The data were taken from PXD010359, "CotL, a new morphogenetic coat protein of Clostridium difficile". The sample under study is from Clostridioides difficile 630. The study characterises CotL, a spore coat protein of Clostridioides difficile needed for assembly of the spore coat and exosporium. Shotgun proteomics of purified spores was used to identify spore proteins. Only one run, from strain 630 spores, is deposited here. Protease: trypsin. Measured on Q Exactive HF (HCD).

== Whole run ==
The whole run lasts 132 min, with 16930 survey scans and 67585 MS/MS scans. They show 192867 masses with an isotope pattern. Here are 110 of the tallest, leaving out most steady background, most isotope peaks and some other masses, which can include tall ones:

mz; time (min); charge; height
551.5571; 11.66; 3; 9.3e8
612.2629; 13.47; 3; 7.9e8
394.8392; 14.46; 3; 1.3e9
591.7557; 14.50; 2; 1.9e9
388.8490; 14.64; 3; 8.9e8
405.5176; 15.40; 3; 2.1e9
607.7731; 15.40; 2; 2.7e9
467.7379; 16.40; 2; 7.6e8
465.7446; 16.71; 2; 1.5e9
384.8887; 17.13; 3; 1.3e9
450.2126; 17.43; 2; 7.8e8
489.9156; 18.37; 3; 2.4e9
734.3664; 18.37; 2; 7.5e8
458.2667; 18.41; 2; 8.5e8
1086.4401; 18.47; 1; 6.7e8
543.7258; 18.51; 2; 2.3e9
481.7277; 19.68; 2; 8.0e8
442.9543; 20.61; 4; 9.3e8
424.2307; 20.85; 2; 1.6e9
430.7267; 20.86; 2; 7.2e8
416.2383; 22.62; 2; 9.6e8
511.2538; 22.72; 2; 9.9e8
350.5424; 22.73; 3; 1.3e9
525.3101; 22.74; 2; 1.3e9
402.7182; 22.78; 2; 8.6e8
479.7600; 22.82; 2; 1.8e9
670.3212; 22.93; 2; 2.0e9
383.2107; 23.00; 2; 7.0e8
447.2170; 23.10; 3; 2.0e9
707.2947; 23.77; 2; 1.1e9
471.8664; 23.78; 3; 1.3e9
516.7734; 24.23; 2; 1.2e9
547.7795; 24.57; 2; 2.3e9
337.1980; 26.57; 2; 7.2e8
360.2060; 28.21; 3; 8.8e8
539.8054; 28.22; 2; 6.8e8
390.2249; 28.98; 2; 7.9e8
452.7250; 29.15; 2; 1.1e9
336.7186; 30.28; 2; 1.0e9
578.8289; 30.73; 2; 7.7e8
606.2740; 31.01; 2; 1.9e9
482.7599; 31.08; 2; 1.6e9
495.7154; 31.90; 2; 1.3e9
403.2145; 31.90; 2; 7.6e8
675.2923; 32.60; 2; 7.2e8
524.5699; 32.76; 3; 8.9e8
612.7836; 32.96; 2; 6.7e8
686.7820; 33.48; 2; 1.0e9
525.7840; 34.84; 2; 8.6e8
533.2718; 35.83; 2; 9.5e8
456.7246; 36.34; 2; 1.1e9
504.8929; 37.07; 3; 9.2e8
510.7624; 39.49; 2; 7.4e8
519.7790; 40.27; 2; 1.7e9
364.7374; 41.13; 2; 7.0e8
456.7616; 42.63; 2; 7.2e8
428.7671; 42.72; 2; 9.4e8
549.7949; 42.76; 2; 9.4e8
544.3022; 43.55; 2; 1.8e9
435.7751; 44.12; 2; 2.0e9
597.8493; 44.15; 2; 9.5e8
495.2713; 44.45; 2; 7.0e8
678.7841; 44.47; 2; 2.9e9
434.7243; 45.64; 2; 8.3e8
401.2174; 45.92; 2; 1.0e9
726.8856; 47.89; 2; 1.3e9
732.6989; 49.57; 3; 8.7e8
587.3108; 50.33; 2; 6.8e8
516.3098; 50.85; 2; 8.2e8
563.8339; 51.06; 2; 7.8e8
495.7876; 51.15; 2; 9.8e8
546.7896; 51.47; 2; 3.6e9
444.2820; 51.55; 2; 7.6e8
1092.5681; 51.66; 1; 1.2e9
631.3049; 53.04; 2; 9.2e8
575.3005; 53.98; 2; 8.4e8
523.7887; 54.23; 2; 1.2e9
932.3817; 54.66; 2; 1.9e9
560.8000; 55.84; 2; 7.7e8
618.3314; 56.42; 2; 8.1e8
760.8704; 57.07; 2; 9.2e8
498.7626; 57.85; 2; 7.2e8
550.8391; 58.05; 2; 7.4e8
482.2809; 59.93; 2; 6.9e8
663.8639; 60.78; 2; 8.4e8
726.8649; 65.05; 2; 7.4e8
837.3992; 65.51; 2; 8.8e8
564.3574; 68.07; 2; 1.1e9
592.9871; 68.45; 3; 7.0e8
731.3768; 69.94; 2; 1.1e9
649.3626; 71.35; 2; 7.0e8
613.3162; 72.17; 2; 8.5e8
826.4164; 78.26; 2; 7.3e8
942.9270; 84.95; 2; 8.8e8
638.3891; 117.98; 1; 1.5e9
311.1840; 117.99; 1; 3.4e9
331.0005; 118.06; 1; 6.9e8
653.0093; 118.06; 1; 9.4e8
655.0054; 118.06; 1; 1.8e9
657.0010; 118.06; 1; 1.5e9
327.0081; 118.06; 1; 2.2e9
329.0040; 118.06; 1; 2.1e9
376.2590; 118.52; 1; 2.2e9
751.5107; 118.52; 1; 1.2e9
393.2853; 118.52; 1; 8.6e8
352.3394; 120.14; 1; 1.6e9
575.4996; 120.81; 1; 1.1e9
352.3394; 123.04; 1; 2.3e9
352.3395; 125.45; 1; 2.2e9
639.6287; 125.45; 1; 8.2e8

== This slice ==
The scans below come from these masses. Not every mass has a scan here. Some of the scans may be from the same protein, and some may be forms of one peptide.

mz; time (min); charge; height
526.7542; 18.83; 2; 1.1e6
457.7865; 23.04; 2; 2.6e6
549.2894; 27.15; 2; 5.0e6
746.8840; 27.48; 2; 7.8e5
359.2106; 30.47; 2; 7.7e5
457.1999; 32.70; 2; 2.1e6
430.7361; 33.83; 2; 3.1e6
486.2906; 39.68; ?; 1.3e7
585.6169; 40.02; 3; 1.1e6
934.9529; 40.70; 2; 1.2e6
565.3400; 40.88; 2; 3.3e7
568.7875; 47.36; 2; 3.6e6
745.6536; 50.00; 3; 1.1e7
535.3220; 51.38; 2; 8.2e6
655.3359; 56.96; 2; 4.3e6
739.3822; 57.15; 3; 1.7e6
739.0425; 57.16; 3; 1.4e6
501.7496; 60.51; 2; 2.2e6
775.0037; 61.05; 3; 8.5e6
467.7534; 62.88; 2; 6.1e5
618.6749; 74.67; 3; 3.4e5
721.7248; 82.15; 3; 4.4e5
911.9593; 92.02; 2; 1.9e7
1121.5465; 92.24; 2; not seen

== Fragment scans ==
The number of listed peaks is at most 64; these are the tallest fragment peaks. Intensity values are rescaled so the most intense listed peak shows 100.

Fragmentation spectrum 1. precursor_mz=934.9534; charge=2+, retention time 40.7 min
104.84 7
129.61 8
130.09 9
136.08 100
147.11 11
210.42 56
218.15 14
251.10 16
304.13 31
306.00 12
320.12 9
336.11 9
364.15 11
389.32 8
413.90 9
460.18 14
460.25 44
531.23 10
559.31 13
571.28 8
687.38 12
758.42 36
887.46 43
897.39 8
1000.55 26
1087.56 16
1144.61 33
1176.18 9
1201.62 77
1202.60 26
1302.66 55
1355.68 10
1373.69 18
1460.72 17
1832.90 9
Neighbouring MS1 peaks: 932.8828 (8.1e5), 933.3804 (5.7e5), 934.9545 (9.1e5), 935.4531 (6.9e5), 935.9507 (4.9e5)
What each peak is:
147.11 y1
218.15 y2
460.25 y4
559.31 y5
687.38 y6
758.42 y7
887.46 y8
1000.55 y9
1087.56 y10
1144.61 y11
1201.62 y12
1302.66 y13
1373.69 y14
1460.72 y15
130.09 y1-NH3
1355.68 y14-H2O
304.13 b3-H2O
251.10 internal-SY
136.08 imm Y
Rank 1: ASYSSATGGSLEAQVNQAK - 99%
Protein: Lipoprotein (CD630_24060, Q181Z0)

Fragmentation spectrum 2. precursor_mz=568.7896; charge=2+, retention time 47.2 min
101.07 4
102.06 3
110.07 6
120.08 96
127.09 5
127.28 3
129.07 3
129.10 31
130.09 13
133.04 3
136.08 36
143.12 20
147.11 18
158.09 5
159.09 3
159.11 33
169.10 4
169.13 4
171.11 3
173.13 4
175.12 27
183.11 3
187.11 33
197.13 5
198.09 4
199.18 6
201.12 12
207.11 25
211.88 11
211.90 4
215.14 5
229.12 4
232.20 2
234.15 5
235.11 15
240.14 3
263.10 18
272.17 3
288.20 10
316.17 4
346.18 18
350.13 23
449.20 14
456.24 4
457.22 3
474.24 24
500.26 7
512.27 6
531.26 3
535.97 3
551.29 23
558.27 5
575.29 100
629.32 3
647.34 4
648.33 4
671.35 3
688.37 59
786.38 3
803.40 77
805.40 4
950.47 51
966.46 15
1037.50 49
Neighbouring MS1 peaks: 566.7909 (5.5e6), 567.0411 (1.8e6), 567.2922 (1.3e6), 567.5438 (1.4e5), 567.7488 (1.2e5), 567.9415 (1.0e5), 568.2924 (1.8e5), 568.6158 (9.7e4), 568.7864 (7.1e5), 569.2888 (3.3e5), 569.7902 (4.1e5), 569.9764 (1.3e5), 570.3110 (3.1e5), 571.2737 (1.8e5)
What each peak is:
175.12 y1
346.18 y3
474.24 y4
575.29 y5
688.37 y6
803.40 y7
950.47 y8
1037.50 y9
187.11 b2
449.20 b4
158.09 y1-NH3
457.22 y4-NH3
558.27 y5-NH3
671.35 y6-NH3
786.38 y7-NH3
169.10 b2-H2O
316.17 b3-H2O
159.11 a2
197.13 internal-IT-H2O
201.12 internal-DI-CO
207.11 internal-SF-CO
215.14 internal-IT
229.12 internal-DI
235.11 internal-SF
263.10 internal-FD
350.13 internal-SFD
101.07 imm Q
120.08 imm F
Rank 1: VSFDITQGNR - 99%
Protein: Cold shock protein (cspA, Q18A83)

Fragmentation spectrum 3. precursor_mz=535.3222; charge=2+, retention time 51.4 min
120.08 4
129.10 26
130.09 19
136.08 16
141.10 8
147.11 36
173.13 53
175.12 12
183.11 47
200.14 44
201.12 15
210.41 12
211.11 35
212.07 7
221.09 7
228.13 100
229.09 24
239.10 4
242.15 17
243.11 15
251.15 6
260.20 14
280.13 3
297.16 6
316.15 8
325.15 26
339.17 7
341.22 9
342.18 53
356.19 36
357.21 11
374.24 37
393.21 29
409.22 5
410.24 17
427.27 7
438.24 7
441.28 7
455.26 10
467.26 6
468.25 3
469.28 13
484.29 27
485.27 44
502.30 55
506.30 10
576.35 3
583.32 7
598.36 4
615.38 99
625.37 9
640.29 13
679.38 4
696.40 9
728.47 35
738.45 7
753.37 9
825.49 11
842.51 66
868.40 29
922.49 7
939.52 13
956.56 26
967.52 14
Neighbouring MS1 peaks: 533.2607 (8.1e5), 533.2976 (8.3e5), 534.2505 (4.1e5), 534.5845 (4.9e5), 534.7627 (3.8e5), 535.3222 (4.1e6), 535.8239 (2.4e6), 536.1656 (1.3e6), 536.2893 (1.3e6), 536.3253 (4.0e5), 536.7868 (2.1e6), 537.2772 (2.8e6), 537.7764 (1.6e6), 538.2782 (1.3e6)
What each peak is:
147.11 y1
260.20 y2
374.24 y3
502.30 y4
615.38 y5
728.47 y6
842.51 y7
956.56 y8
228.13 b2
342.18 b3
455.26 b4
696.40 b6
129.10 y1-H2O
130.09 y1-NH3
357.21 y3-NH3
484.29 y4-H2O
485.27 y4-NH3
598.36 y5-NH3
825.49 y7-NH3
939.52 y8-NH3
211.11 b2-NH3
325.15 b3-NH3
438.24 b4-NH3
679.38 b6-NH3
200.14 a2
427.27 a4
229.09 internal-NN
242.15 internal-IQ
243.11 internal-QN
341.22 internal-NLI
356.19 internal-IQN
469.28 internal-NLIQ
Rank 1: LNNLIQNIK - 99%
Protein: Aspartate racemase RacX (racX, Q187Z6)

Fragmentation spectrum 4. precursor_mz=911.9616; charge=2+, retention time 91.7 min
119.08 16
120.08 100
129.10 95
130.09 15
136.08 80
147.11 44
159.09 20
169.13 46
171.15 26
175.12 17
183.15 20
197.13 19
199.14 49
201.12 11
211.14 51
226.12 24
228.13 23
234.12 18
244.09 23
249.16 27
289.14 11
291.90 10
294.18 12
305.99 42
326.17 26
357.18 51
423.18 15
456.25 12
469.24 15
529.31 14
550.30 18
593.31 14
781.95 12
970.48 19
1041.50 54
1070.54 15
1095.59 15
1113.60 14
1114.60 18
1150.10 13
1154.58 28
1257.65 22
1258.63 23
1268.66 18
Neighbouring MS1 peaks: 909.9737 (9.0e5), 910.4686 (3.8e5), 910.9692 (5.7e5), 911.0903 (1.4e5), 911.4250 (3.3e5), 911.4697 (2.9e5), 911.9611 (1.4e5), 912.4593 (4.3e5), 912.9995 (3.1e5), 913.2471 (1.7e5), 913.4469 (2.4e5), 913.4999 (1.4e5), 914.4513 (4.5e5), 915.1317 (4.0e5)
What each peak is: nothing assigned
Rank 1: unknown

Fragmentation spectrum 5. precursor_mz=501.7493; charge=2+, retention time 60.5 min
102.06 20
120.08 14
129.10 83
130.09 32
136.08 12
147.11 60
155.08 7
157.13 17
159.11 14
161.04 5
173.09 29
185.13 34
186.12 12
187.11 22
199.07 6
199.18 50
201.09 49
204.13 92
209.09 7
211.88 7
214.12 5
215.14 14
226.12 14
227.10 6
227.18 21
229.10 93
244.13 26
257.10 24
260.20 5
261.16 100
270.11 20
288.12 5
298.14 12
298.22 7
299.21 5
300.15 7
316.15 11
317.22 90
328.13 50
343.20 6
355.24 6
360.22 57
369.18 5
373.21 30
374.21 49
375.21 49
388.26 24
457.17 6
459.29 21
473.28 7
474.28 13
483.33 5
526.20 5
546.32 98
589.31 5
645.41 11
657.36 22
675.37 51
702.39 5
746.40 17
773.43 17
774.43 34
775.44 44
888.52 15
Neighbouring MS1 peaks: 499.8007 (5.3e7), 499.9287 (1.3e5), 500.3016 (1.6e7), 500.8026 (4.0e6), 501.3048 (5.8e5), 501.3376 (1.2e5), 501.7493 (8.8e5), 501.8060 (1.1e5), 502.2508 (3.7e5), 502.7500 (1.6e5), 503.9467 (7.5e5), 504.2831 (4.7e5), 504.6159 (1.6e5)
What each peak is:
147.11 y1
261.16 y2
360.22 y3
459.29 y4
546.32 y5
675.37 y6
746.40 y7
257.10 b2
328.13 b3
457.17 b4
129.10 y1-H2O
130.09 y1-NH3
244.13 y2-NH3
343.20 y3-NH3
657.36 y6-H2O
526.20 b5-H2O
229.10 a2
270.11 internal-AES-H2O
288.12 internal-AES
298.14 internal-ESV-H2O
316.15 internal-ESV
102.06 imm E
Rank 1: C[+39.9949]LAESVVNK - 75%
Protein: Aspartate racemase RacX (racX, Q187Z6), if the peptide is right

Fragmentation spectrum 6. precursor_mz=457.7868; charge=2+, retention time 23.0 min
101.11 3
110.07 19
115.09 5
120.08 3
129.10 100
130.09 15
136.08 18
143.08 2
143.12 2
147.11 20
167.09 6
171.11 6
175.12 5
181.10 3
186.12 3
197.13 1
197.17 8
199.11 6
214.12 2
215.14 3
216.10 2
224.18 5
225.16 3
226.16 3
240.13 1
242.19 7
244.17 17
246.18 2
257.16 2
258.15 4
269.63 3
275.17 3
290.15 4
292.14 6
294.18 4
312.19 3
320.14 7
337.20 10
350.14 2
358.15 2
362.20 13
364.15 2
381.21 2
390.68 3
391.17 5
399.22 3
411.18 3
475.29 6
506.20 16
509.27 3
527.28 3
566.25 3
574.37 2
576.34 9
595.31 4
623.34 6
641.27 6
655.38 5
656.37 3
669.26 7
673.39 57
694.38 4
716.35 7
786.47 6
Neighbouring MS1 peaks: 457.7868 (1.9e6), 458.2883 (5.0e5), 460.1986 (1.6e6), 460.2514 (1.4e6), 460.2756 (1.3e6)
What each peak is:
147.11 y1
275.17 y2
362.20 y3
475.29 y4
576.34 y5
673.39 y6
337.20 y6 2+
786.47 y7
242.19 b2
129.10 y1-H2O
130.09 y1-NH3
257.16 y2-H2O
258.15 y2-NH3
655.38 y6-H2O
224.18 b2-H2O
225.16 b2-NH3
312.19 b6-NH3 2+
101.11 a1
399.22 internal-PTIS
527.28 internal-PTISQ
Rank 1: KLPTISQK - 50%; else KLPTLSQK - 50%
I/L variants: identical fragment masses.
Protein: Aspartate racemase RacX (racX, Q187Z6)

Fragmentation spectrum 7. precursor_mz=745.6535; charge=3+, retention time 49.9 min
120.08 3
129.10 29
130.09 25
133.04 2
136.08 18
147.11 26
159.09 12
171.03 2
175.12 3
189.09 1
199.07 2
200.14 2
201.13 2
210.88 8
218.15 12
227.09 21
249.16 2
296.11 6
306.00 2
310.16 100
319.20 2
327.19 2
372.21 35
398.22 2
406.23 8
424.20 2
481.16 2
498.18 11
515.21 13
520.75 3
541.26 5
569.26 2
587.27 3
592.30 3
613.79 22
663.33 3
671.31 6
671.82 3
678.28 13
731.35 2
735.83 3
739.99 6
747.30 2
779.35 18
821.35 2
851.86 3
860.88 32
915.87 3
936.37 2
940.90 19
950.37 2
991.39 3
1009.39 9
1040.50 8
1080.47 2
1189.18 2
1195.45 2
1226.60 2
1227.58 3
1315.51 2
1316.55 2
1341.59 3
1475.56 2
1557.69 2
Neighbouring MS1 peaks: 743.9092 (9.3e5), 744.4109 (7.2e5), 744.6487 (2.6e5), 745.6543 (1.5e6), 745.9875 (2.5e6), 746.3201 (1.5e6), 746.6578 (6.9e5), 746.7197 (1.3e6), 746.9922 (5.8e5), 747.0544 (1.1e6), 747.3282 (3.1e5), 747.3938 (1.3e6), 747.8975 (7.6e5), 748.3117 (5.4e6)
What each peak is: nothing assigned
Rank 1: no peptide assigned

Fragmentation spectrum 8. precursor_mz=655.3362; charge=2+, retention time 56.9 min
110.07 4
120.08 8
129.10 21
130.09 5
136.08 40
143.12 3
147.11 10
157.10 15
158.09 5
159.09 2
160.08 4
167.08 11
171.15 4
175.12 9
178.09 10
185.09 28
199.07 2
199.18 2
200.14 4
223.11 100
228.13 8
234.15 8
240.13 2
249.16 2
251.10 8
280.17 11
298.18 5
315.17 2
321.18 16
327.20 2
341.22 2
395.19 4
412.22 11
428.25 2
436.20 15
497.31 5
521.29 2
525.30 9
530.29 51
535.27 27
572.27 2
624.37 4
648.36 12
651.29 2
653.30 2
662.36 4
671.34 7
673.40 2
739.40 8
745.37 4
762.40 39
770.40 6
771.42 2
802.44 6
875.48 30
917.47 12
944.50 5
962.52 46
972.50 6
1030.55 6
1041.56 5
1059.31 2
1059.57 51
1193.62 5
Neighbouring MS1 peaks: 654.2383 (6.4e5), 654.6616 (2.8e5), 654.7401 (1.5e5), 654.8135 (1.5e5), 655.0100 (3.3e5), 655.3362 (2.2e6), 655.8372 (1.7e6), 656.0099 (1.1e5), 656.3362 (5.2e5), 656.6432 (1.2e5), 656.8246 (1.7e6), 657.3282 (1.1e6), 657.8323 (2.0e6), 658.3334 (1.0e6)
What each peak is:
147.11 y1
234.15 y2
321.18 y3
436.20 y4
535.27 y5
648.36 y6
762.40 y7
875.48 y8
962.52 y9
1059.57 y10
530.29 y10 2+
251.10 b2
129.10 y1-H2O
130.09 y1-NH3
745.37 y7-NH3
944.50 y9-H2O
1041.56 y10-H2O
521.29 y10-H2O 2+
223.11 a2
157.10 internal-PS-CO
167.08 internal-PS-H2O
185.09 internal-PS
200.14 internal-IN-CO
228.13 internal-IN
280.17 internal-PSI-H2O
298.18 internal-PSI
315.17 internal-SIN
327.20 internal-NIV
341.22 internal-INI
412.22 internal-PSIN
428.25 internal-SINI
525.30 internal-PSINI
624.37 internal-PSINIV
136.08 imm Y
Rank 1: SYPSINIVDSSK - 99%
Protein: Aspartate racemase RacX (racX, Q187Z6)

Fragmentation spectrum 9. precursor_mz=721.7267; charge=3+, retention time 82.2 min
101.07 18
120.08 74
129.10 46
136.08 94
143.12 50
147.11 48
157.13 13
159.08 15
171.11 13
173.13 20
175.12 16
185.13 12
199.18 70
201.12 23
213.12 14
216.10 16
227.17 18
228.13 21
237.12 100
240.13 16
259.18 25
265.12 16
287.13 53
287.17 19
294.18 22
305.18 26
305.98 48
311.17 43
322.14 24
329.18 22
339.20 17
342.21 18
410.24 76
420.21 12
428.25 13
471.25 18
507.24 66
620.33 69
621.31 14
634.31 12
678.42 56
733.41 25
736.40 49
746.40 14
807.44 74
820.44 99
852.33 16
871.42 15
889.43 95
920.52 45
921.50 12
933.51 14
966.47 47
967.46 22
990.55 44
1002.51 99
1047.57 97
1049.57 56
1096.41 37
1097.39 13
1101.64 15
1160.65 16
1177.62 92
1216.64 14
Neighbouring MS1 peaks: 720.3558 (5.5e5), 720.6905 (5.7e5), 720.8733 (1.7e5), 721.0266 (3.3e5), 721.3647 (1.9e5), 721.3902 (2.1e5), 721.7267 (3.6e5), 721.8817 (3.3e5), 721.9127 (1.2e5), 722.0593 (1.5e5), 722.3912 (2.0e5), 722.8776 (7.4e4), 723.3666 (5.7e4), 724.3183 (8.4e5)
What each peak is:
147.11 y1
305.18 y3
420.21 y4
507.24 y5
620.33 y6
733.41 y7
820.44 y8
933.51 y9
990.55 y10
1047.57 y11
1160.65 y12
889.43 b9
1002.51 b10
129.10 y1-H2O
287.17 y3-H2O
871.42 b9-H2O
228.13 internal-IGG
Rank 1: SGVSDKDTVIIGGISLISDGTK at M+1 - 99%
Protein: Lipoprotein (CD630_24060, Q181Z0)

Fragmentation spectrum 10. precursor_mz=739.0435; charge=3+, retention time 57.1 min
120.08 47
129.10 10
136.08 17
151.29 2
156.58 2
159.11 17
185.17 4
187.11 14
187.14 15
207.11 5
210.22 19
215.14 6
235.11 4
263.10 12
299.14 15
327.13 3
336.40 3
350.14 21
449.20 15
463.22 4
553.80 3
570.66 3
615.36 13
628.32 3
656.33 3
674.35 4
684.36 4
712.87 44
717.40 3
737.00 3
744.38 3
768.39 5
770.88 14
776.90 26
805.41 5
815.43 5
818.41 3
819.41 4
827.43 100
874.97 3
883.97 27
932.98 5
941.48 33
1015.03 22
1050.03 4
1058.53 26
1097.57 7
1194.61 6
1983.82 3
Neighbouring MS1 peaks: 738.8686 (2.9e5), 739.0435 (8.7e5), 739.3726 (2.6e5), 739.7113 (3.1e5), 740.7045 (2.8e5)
What each peak is:
615.36 y5
815.43 y7
1097.57 y10
684.36 y12 2+
712.87 y13 2+
776.90 y14 2+
827.43 y15 2+
883.97 y16 2+
941.48 y17 2+
1015.03 y18 2+
1058.53 y19 2+
187.11 b2
449.20 b4
768.39 y14-NH3 2+
818.41 y15-H2O 2+
874.97 y16-H2O 2+
932.98 y17-NH3 2+
1050.03 y19-NH3 2+
159.11 a2
187.14 internal-IT-CO
207.11 internal-SF-CO
215.14 internal-IT
235.11 internal-SF
263.10 internal-FD
350.14 internal-SFD
463.22 internal-SFDI
120.08 imm F
Rank 1: VSFDITQGNRGPQAENVNRI - 99%
Protein: Cold shock protein (cspA, Q18A83)

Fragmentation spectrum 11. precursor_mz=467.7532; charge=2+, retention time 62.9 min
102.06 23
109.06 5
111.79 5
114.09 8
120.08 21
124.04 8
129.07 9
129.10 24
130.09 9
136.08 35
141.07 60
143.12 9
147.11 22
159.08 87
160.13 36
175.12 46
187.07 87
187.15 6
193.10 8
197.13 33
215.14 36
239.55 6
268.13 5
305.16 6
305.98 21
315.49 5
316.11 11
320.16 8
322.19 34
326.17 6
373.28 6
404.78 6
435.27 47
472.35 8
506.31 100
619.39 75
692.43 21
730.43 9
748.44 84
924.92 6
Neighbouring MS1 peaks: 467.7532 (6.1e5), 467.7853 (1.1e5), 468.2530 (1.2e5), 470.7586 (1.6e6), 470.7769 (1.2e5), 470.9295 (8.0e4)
What each peak is:
175.12 y1
322.19 y2
435.27 y3
506.31 y4
619.39 y5
748.44 y6
187.07 b2
316.11 b3
305.16 y2-NH3
730.43 y6-H2O
159.08 a2
102.06 imm E
120.08 imm F
Rank 1: GEELALFR - 99%
Protein: ABC-type transport system, ATP-binding protein (CD630_29850, Q184H5)

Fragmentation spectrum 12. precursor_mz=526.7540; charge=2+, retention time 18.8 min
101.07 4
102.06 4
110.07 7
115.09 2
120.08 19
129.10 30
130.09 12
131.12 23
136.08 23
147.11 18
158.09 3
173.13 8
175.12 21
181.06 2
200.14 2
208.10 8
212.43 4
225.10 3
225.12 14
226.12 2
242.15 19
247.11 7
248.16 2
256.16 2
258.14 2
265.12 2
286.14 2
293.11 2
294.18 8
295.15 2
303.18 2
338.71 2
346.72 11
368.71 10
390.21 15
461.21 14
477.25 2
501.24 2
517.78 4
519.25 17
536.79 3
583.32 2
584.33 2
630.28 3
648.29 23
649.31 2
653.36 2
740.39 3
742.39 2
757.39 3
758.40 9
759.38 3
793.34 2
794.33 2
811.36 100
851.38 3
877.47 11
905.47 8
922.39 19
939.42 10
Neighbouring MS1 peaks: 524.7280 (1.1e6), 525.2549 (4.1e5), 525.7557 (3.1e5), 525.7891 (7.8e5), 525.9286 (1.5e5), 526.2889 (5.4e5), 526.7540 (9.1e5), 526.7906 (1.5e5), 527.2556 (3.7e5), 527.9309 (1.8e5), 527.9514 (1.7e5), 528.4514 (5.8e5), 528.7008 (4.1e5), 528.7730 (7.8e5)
What each peak is:
175.12 y1
303.18 y2
390.21 y3
519.25 y4
648.29 y5
811.36 y6
939.42 y7
242.15 b2
158.09 y1-NH3
501.24 y4-H2O
630.28 y5-H2O
794.33 y6-NH3
922.39 y7-NH3
461.21 y7-H2O 2+
225.12 b2-NH3
265.12 internal-YE-CO
293.11 internal-YE
101.07 imm Q
102.06 imm E
136.08 imm Y
Rank 1: IQYEESQR - 99%
Protein: Lipoprotein (CD630_24060, Q181Z0)

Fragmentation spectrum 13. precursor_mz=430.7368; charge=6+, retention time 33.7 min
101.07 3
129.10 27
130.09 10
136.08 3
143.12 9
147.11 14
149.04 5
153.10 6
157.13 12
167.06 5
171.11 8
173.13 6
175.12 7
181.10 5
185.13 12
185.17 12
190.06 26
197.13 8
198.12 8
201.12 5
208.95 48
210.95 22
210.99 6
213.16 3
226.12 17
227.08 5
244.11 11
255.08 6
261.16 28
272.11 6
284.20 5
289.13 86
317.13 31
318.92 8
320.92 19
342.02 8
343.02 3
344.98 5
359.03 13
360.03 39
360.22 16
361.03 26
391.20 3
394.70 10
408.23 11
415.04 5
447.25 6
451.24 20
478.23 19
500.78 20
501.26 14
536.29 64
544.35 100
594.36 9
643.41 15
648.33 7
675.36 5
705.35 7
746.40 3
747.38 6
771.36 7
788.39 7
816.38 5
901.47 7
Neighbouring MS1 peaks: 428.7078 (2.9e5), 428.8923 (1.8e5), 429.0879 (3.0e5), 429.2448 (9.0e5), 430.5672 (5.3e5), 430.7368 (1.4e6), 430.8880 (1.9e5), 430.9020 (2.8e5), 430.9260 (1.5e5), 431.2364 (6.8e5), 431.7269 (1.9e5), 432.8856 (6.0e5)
What each peak is: nothing assigned
Rank 1: unidentified

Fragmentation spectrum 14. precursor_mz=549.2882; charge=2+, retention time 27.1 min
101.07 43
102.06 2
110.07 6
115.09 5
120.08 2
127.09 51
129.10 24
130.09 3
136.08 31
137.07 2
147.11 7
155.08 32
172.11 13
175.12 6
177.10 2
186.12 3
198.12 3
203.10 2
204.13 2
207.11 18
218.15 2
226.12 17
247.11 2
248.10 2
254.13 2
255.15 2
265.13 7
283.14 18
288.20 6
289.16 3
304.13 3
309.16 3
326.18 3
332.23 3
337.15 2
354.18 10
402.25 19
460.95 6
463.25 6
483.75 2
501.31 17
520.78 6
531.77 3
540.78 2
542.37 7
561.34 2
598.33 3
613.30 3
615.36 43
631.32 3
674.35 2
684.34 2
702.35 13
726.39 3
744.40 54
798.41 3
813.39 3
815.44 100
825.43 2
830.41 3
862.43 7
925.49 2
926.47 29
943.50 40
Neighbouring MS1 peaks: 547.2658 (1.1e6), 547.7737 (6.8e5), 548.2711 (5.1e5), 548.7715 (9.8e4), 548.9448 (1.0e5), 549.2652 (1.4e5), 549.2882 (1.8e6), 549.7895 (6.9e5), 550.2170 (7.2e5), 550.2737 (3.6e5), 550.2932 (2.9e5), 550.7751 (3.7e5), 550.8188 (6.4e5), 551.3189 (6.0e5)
What each peak is:
288.20 y2
402.25 y3
501.31 y4
615.36 y5
744.40 y6
815.44 y7
943.50 y8
520.78 y9 2+
155.08 b2
283.14 b3
354.18 b4
483.75 b9 2+
598.33 y5-NH3
726.39 y6-H2O
798.41 y7-NH3
925.49 y8-H2O
926.47 y8-NH3
463.25 y8-H2O 2+
137.07 b2-H2O
265.13 b3-H2O
337.15 b4-NH3
127.09 a2
255.15 a3
326.18 a4
540.78 precursor-NH3 2+
198.12 internal-PQ-CO
226.12 internal-PQ
101.07 imm Q
102.06 imm E
Rank 1: GPQAENVNRI - 99%
Protein: Cold shock protein (cspA, Q18A83)

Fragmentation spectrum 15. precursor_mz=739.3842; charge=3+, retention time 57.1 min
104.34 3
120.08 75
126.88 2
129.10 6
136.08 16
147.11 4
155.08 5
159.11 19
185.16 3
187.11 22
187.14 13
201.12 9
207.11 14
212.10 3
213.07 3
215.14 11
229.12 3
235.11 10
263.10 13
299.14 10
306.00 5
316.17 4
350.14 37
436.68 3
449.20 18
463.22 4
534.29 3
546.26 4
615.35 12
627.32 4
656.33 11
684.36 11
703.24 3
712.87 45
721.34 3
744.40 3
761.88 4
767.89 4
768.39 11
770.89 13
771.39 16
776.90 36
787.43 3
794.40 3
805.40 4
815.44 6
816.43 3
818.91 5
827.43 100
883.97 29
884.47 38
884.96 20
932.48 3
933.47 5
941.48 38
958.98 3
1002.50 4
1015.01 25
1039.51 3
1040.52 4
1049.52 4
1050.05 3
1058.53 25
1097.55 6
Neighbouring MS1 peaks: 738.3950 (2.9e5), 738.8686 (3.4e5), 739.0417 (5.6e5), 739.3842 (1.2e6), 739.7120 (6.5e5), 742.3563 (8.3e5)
What each peak is:
615.35 y5
744.40 y6
815.44 y7
1097.55 y10
684.36 y12 2+
712.87 y13 2+
776.90 y14 2+
827.43 y15 2+
883.97 y16 2+
941.48 y17 2+
1015.01 y18 2+
1058.53 y19 2+
187.11 b2
449.20 b4
767.89 y14-H2O 2+
768.39 y14-NH3 2+
818.91 y15-NH3 2+
932.48 y17-H2O 2+
1049.52 y19-H2O 2+
316.17 b3-H2O
159.11 a2
155.08 internal-GP
187.14 internal-IT-CO
201.12 internal-DI-CO
207.11 internal-SF-CO
215.14 internal-IT
229.12 internal-DI
235.11 internal-SF
263.10 internal-FD
350.14 internal-SFD
120.08 imm F
884.47 y16 2+ iso1
Rank 1: VSFDITQGNRGPQAENVNRI at M+1 - 90%
Protein: Cold shock protein (cspA, Q18A83)

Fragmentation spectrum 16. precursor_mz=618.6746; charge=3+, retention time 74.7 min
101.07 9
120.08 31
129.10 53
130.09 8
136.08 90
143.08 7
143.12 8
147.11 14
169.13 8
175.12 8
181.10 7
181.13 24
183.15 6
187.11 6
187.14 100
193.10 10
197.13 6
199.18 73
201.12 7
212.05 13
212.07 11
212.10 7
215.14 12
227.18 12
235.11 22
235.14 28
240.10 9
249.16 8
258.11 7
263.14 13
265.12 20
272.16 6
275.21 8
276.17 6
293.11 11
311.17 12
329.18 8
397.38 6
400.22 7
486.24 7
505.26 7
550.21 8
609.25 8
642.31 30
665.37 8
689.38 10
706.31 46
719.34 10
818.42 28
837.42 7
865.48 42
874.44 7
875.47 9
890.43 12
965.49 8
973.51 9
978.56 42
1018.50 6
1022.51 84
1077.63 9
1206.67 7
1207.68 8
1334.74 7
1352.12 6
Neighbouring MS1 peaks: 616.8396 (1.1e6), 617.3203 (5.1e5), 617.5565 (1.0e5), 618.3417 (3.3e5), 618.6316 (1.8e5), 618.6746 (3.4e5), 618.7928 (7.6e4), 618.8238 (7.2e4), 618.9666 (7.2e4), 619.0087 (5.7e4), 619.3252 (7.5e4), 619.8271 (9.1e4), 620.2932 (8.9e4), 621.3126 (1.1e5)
What each peak is:
147.11 y1
275.21 y2
665.37 y5
865.48 y7
978.56 y8
1077.63 y9
1206.67 y10
1334.74 y11
227.18 b2
875.47 b7
129.10 y1-H2O
130.09 y1-NH3
199.18 a2
550.21 internal-YEQE
101.07 imm Q
120.08 imm F
136.08 imm Y
1207.68 y10 iso1
Rank 1: ILYEQEVISLDQFKK at M+1 - 99%
Protein: Lipoprotein (CD630_24060, Q181Z0)

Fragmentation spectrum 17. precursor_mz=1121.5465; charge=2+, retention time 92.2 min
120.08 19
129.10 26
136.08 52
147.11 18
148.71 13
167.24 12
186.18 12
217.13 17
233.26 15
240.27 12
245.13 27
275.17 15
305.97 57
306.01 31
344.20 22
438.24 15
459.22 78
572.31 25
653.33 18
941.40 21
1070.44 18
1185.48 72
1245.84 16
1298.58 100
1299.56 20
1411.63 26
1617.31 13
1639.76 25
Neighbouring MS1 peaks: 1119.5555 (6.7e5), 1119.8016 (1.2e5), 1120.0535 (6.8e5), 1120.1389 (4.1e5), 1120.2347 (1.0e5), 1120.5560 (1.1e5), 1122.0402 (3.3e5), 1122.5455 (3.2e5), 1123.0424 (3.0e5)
What each peak is:
147.11 y1
275.17 y3
438.24 y4
653.33 y6
941.40 y8
1070.44 y9
1185.48 y10
1298.58 y11
1411.63 y12
1639.76 y14
129.10 y1-H2O
217.13 internal-PF-CO
245.13 internal-PF
459.22 internal-PFVD
120.08 imm F
136.08 imm Y
Rank 1: STAPFVDLIIDEC[+57.0215]QSQYGAK - 90%
Protein: Aspartate racemase RacX (racX, Q187Z6)

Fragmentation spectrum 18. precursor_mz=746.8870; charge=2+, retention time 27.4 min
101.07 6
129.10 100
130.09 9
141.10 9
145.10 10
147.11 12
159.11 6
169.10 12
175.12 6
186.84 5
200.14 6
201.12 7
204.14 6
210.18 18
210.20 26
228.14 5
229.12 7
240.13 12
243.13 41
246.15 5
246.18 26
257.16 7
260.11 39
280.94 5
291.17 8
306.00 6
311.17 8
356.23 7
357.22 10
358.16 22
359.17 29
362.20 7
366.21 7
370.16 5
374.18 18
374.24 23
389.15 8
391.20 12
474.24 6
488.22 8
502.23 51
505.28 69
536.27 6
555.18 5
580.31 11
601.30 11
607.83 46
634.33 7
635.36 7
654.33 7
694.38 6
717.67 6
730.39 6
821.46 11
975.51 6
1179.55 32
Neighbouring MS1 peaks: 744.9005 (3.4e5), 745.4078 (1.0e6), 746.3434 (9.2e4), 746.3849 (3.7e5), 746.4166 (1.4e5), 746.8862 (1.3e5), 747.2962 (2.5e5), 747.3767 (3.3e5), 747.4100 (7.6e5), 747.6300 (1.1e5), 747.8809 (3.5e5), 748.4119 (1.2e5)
What each peak is: nothing assigned
Rank 1: not identified

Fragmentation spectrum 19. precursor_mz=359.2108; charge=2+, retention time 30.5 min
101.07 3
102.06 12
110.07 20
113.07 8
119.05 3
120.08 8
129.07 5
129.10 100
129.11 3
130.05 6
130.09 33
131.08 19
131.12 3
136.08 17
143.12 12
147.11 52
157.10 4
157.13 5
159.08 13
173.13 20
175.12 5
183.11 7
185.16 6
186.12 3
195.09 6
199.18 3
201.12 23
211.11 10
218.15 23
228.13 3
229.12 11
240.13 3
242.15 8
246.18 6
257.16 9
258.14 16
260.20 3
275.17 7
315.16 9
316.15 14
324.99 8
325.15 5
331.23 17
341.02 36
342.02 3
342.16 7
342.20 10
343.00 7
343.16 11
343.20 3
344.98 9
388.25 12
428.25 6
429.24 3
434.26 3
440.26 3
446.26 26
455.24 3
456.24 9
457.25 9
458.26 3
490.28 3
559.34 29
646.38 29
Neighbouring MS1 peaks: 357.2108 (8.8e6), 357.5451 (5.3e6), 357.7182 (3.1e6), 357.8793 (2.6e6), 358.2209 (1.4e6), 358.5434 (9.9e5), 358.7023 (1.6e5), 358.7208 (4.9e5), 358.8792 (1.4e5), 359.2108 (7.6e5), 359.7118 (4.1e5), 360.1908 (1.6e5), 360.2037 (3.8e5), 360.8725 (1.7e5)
What each peak is:
147.11 y1
218.15 y2
331.23 y3
446.26 y4
559.34 y5
646.38 y6
159.08 b2
129.10 y1-H2O
130.09 y1-NH3
201.12 y2-NH3
428.25 y4-H2O
131.08 a2
316.15 internal-SLD
342.20 internal-LDL
Rank 1: ASLDLAK - 95%
Protein: Lipoprotein (CD630_24060, Q181Z0)

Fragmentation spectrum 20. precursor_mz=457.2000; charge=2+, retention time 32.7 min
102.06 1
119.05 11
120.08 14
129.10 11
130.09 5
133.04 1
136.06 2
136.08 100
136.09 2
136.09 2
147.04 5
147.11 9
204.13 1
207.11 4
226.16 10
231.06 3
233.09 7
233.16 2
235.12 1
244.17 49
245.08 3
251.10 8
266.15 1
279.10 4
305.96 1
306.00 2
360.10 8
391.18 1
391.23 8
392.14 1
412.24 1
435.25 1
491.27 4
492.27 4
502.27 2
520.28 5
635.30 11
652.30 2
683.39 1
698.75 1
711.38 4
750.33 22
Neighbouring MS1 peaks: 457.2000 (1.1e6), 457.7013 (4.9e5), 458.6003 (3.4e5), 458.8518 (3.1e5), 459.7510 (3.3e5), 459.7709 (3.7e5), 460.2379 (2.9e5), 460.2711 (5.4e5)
What each peak is:
147.11 y1
244.17 y2
391.23 y3
520.28 y4
635.30 y5
750.33 y6
279.10 b2
129.10 y1-H2O
130.09 y1-NH3
226.16 y2-H2O
502.27 y4-H2O
251.10 a2
231.06 internal-DD
245.08 internal-DE
360.10 internal-DDE
102.06 imm E
120.08 imm F
136.08 imm Y
Rank 1: YDDEFPK - 99%
Protein: Aspartate racemase RacX (racX, Q187Z6)

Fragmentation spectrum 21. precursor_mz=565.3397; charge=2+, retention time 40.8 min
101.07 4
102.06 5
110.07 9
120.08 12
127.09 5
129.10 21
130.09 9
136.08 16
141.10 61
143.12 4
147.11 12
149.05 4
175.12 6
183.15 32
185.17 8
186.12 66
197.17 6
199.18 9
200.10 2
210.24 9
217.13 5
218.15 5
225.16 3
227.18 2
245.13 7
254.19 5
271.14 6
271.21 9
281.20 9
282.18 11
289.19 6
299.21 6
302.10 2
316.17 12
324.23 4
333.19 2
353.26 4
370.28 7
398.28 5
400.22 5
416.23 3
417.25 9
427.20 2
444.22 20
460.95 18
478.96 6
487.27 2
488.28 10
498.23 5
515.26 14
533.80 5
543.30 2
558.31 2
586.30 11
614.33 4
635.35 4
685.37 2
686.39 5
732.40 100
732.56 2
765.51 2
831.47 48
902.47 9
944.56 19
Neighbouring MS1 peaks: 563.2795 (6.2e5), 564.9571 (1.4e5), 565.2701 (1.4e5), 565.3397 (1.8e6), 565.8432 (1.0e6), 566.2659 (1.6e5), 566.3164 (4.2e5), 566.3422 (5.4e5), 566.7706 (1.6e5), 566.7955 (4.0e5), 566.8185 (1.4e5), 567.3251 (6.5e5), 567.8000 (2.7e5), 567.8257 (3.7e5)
What each peak is: nothing assigned
Rank 1: no peptide assigned

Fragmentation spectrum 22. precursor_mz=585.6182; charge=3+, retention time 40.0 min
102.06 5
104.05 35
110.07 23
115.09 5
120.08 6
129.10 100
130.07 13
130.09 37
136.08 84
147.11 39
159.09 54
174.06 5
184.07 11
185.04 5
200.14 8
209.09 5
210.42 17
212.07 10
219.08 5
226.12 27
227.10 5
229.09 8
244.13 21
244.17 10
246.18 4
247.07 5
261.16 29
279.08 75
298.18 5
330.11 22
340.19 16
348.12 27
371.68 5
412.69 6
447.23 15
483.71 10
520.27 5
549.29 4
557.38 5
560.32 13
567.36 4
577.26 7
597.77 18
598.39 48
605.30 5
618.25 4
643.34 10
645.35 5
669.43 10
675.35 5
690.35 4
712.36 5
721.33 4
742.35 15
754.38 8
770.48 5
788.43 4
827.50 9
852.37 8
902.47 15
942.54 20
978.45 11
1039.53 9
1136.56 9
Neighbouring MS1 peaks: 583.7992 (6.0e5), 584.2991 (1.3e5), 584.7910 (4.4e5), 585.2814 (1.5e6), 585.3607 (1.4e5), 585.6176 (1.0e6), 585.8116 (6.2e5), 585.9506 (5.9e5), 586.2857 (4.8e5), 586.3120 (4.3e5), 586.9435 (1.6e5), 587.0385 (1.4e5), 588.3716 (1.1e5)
What each peak is:
147.11 y1
261.16 y2
447.23 y3
560.32 y4
675.35 y5
788.43 y6
902.47 y7
1039.53 y8
520.27 y8 2+
690.35 y11 2+
754.38 y12 2+
247.07 b2
618.25 b5
852.37 b7
483.71 b8 2+
597.77 b10 2+
129.10 y1-H2O
130.09 y1-NH3
244.13 y2-NH3
219.08 a2
102.06 imm E
104.05 imm M
110.07 imm H
159.09 imm W
Rank 1: MDKENPHNIDIWNK at M+1 - 99%
Protein: Aspartate racemase RacX (racX, Q187Z6)

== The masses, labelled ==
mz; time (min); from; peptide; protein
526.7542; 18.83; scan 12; IQYEESQR; Lipoprotein (Q181Z0)
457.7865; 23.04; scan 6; KLPTISQK (I or L uncertain); racX
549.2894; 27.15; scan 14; GPQAENVNRI; cspA
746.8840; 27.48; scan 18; no label; -
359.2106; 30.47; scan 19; ASLDLAK; Lipoprotein (Q181Z0)
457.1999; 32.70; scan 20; YDDEFPK; racX
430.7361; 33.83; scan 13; no label; -
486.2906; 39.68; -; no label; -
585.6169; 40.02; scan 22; MDKENPHNIDIWNK at M+1; racX
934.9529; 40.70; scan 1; ASYSSATGGSLEAQVNQAK; Lipoprotein (Q181Z0)
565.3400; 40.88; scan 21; no label; -
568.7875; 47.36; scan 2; VSFDITQGNR; cspA
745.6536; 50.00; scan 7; no label; -
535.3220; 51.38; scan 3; LNNLIQNIK; racX
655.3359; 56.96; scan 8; SYPSINIVDSSK; racX
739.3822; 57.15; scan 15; VSFDITQGNRGPQAENVNRI at M+1; cspA
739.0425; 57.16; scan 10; VSFDITQGNRGPQAENVNRI; cspA
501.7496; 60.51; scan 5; C[+39.9949]LAESVVNK (uncertain); racX, if the peptide is right
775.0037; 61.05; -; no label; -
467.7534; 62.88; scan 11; GEELALFR; ABC-type transport system, ATP-binding protein (Q184H5)
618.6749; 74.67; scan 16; ILYEQEVISLDQFKK at M+1; Lipoprotein (Q181Z0)
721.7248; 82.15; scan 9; SGVSDKDTVIIGGISLISDGTK at M+1; Lipoprotein (Q181Z0)
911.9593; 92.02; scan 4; no label; -
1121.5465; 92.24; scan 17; STAPFVDLIIDEC[+57.0215]QSQYGAK; racX

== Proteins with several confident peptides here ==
- Scans 1, 9, 12, 16 and 19: 5 peptides of Lipoprotein (CD630_24060, Q181Z0). These scans cover residues 103-128, 136-143, 150-164 and 378-399 of its 407 residues.
- Scans 2, 10, 14 and 15: 3 peptides of Cold shock protein (cspA, Q18A83). These scans cover residues 47-66 of its 66 residues.
- Scans 3, 6, 8, 17, 20 and 22: 6 peptides of Aspartate racemase RacX (racX, Q187Z6). These scans cover residues 16-42, 114-121, 157-179 and 206-217 of its 232 residues. Scan 5 may belong here too.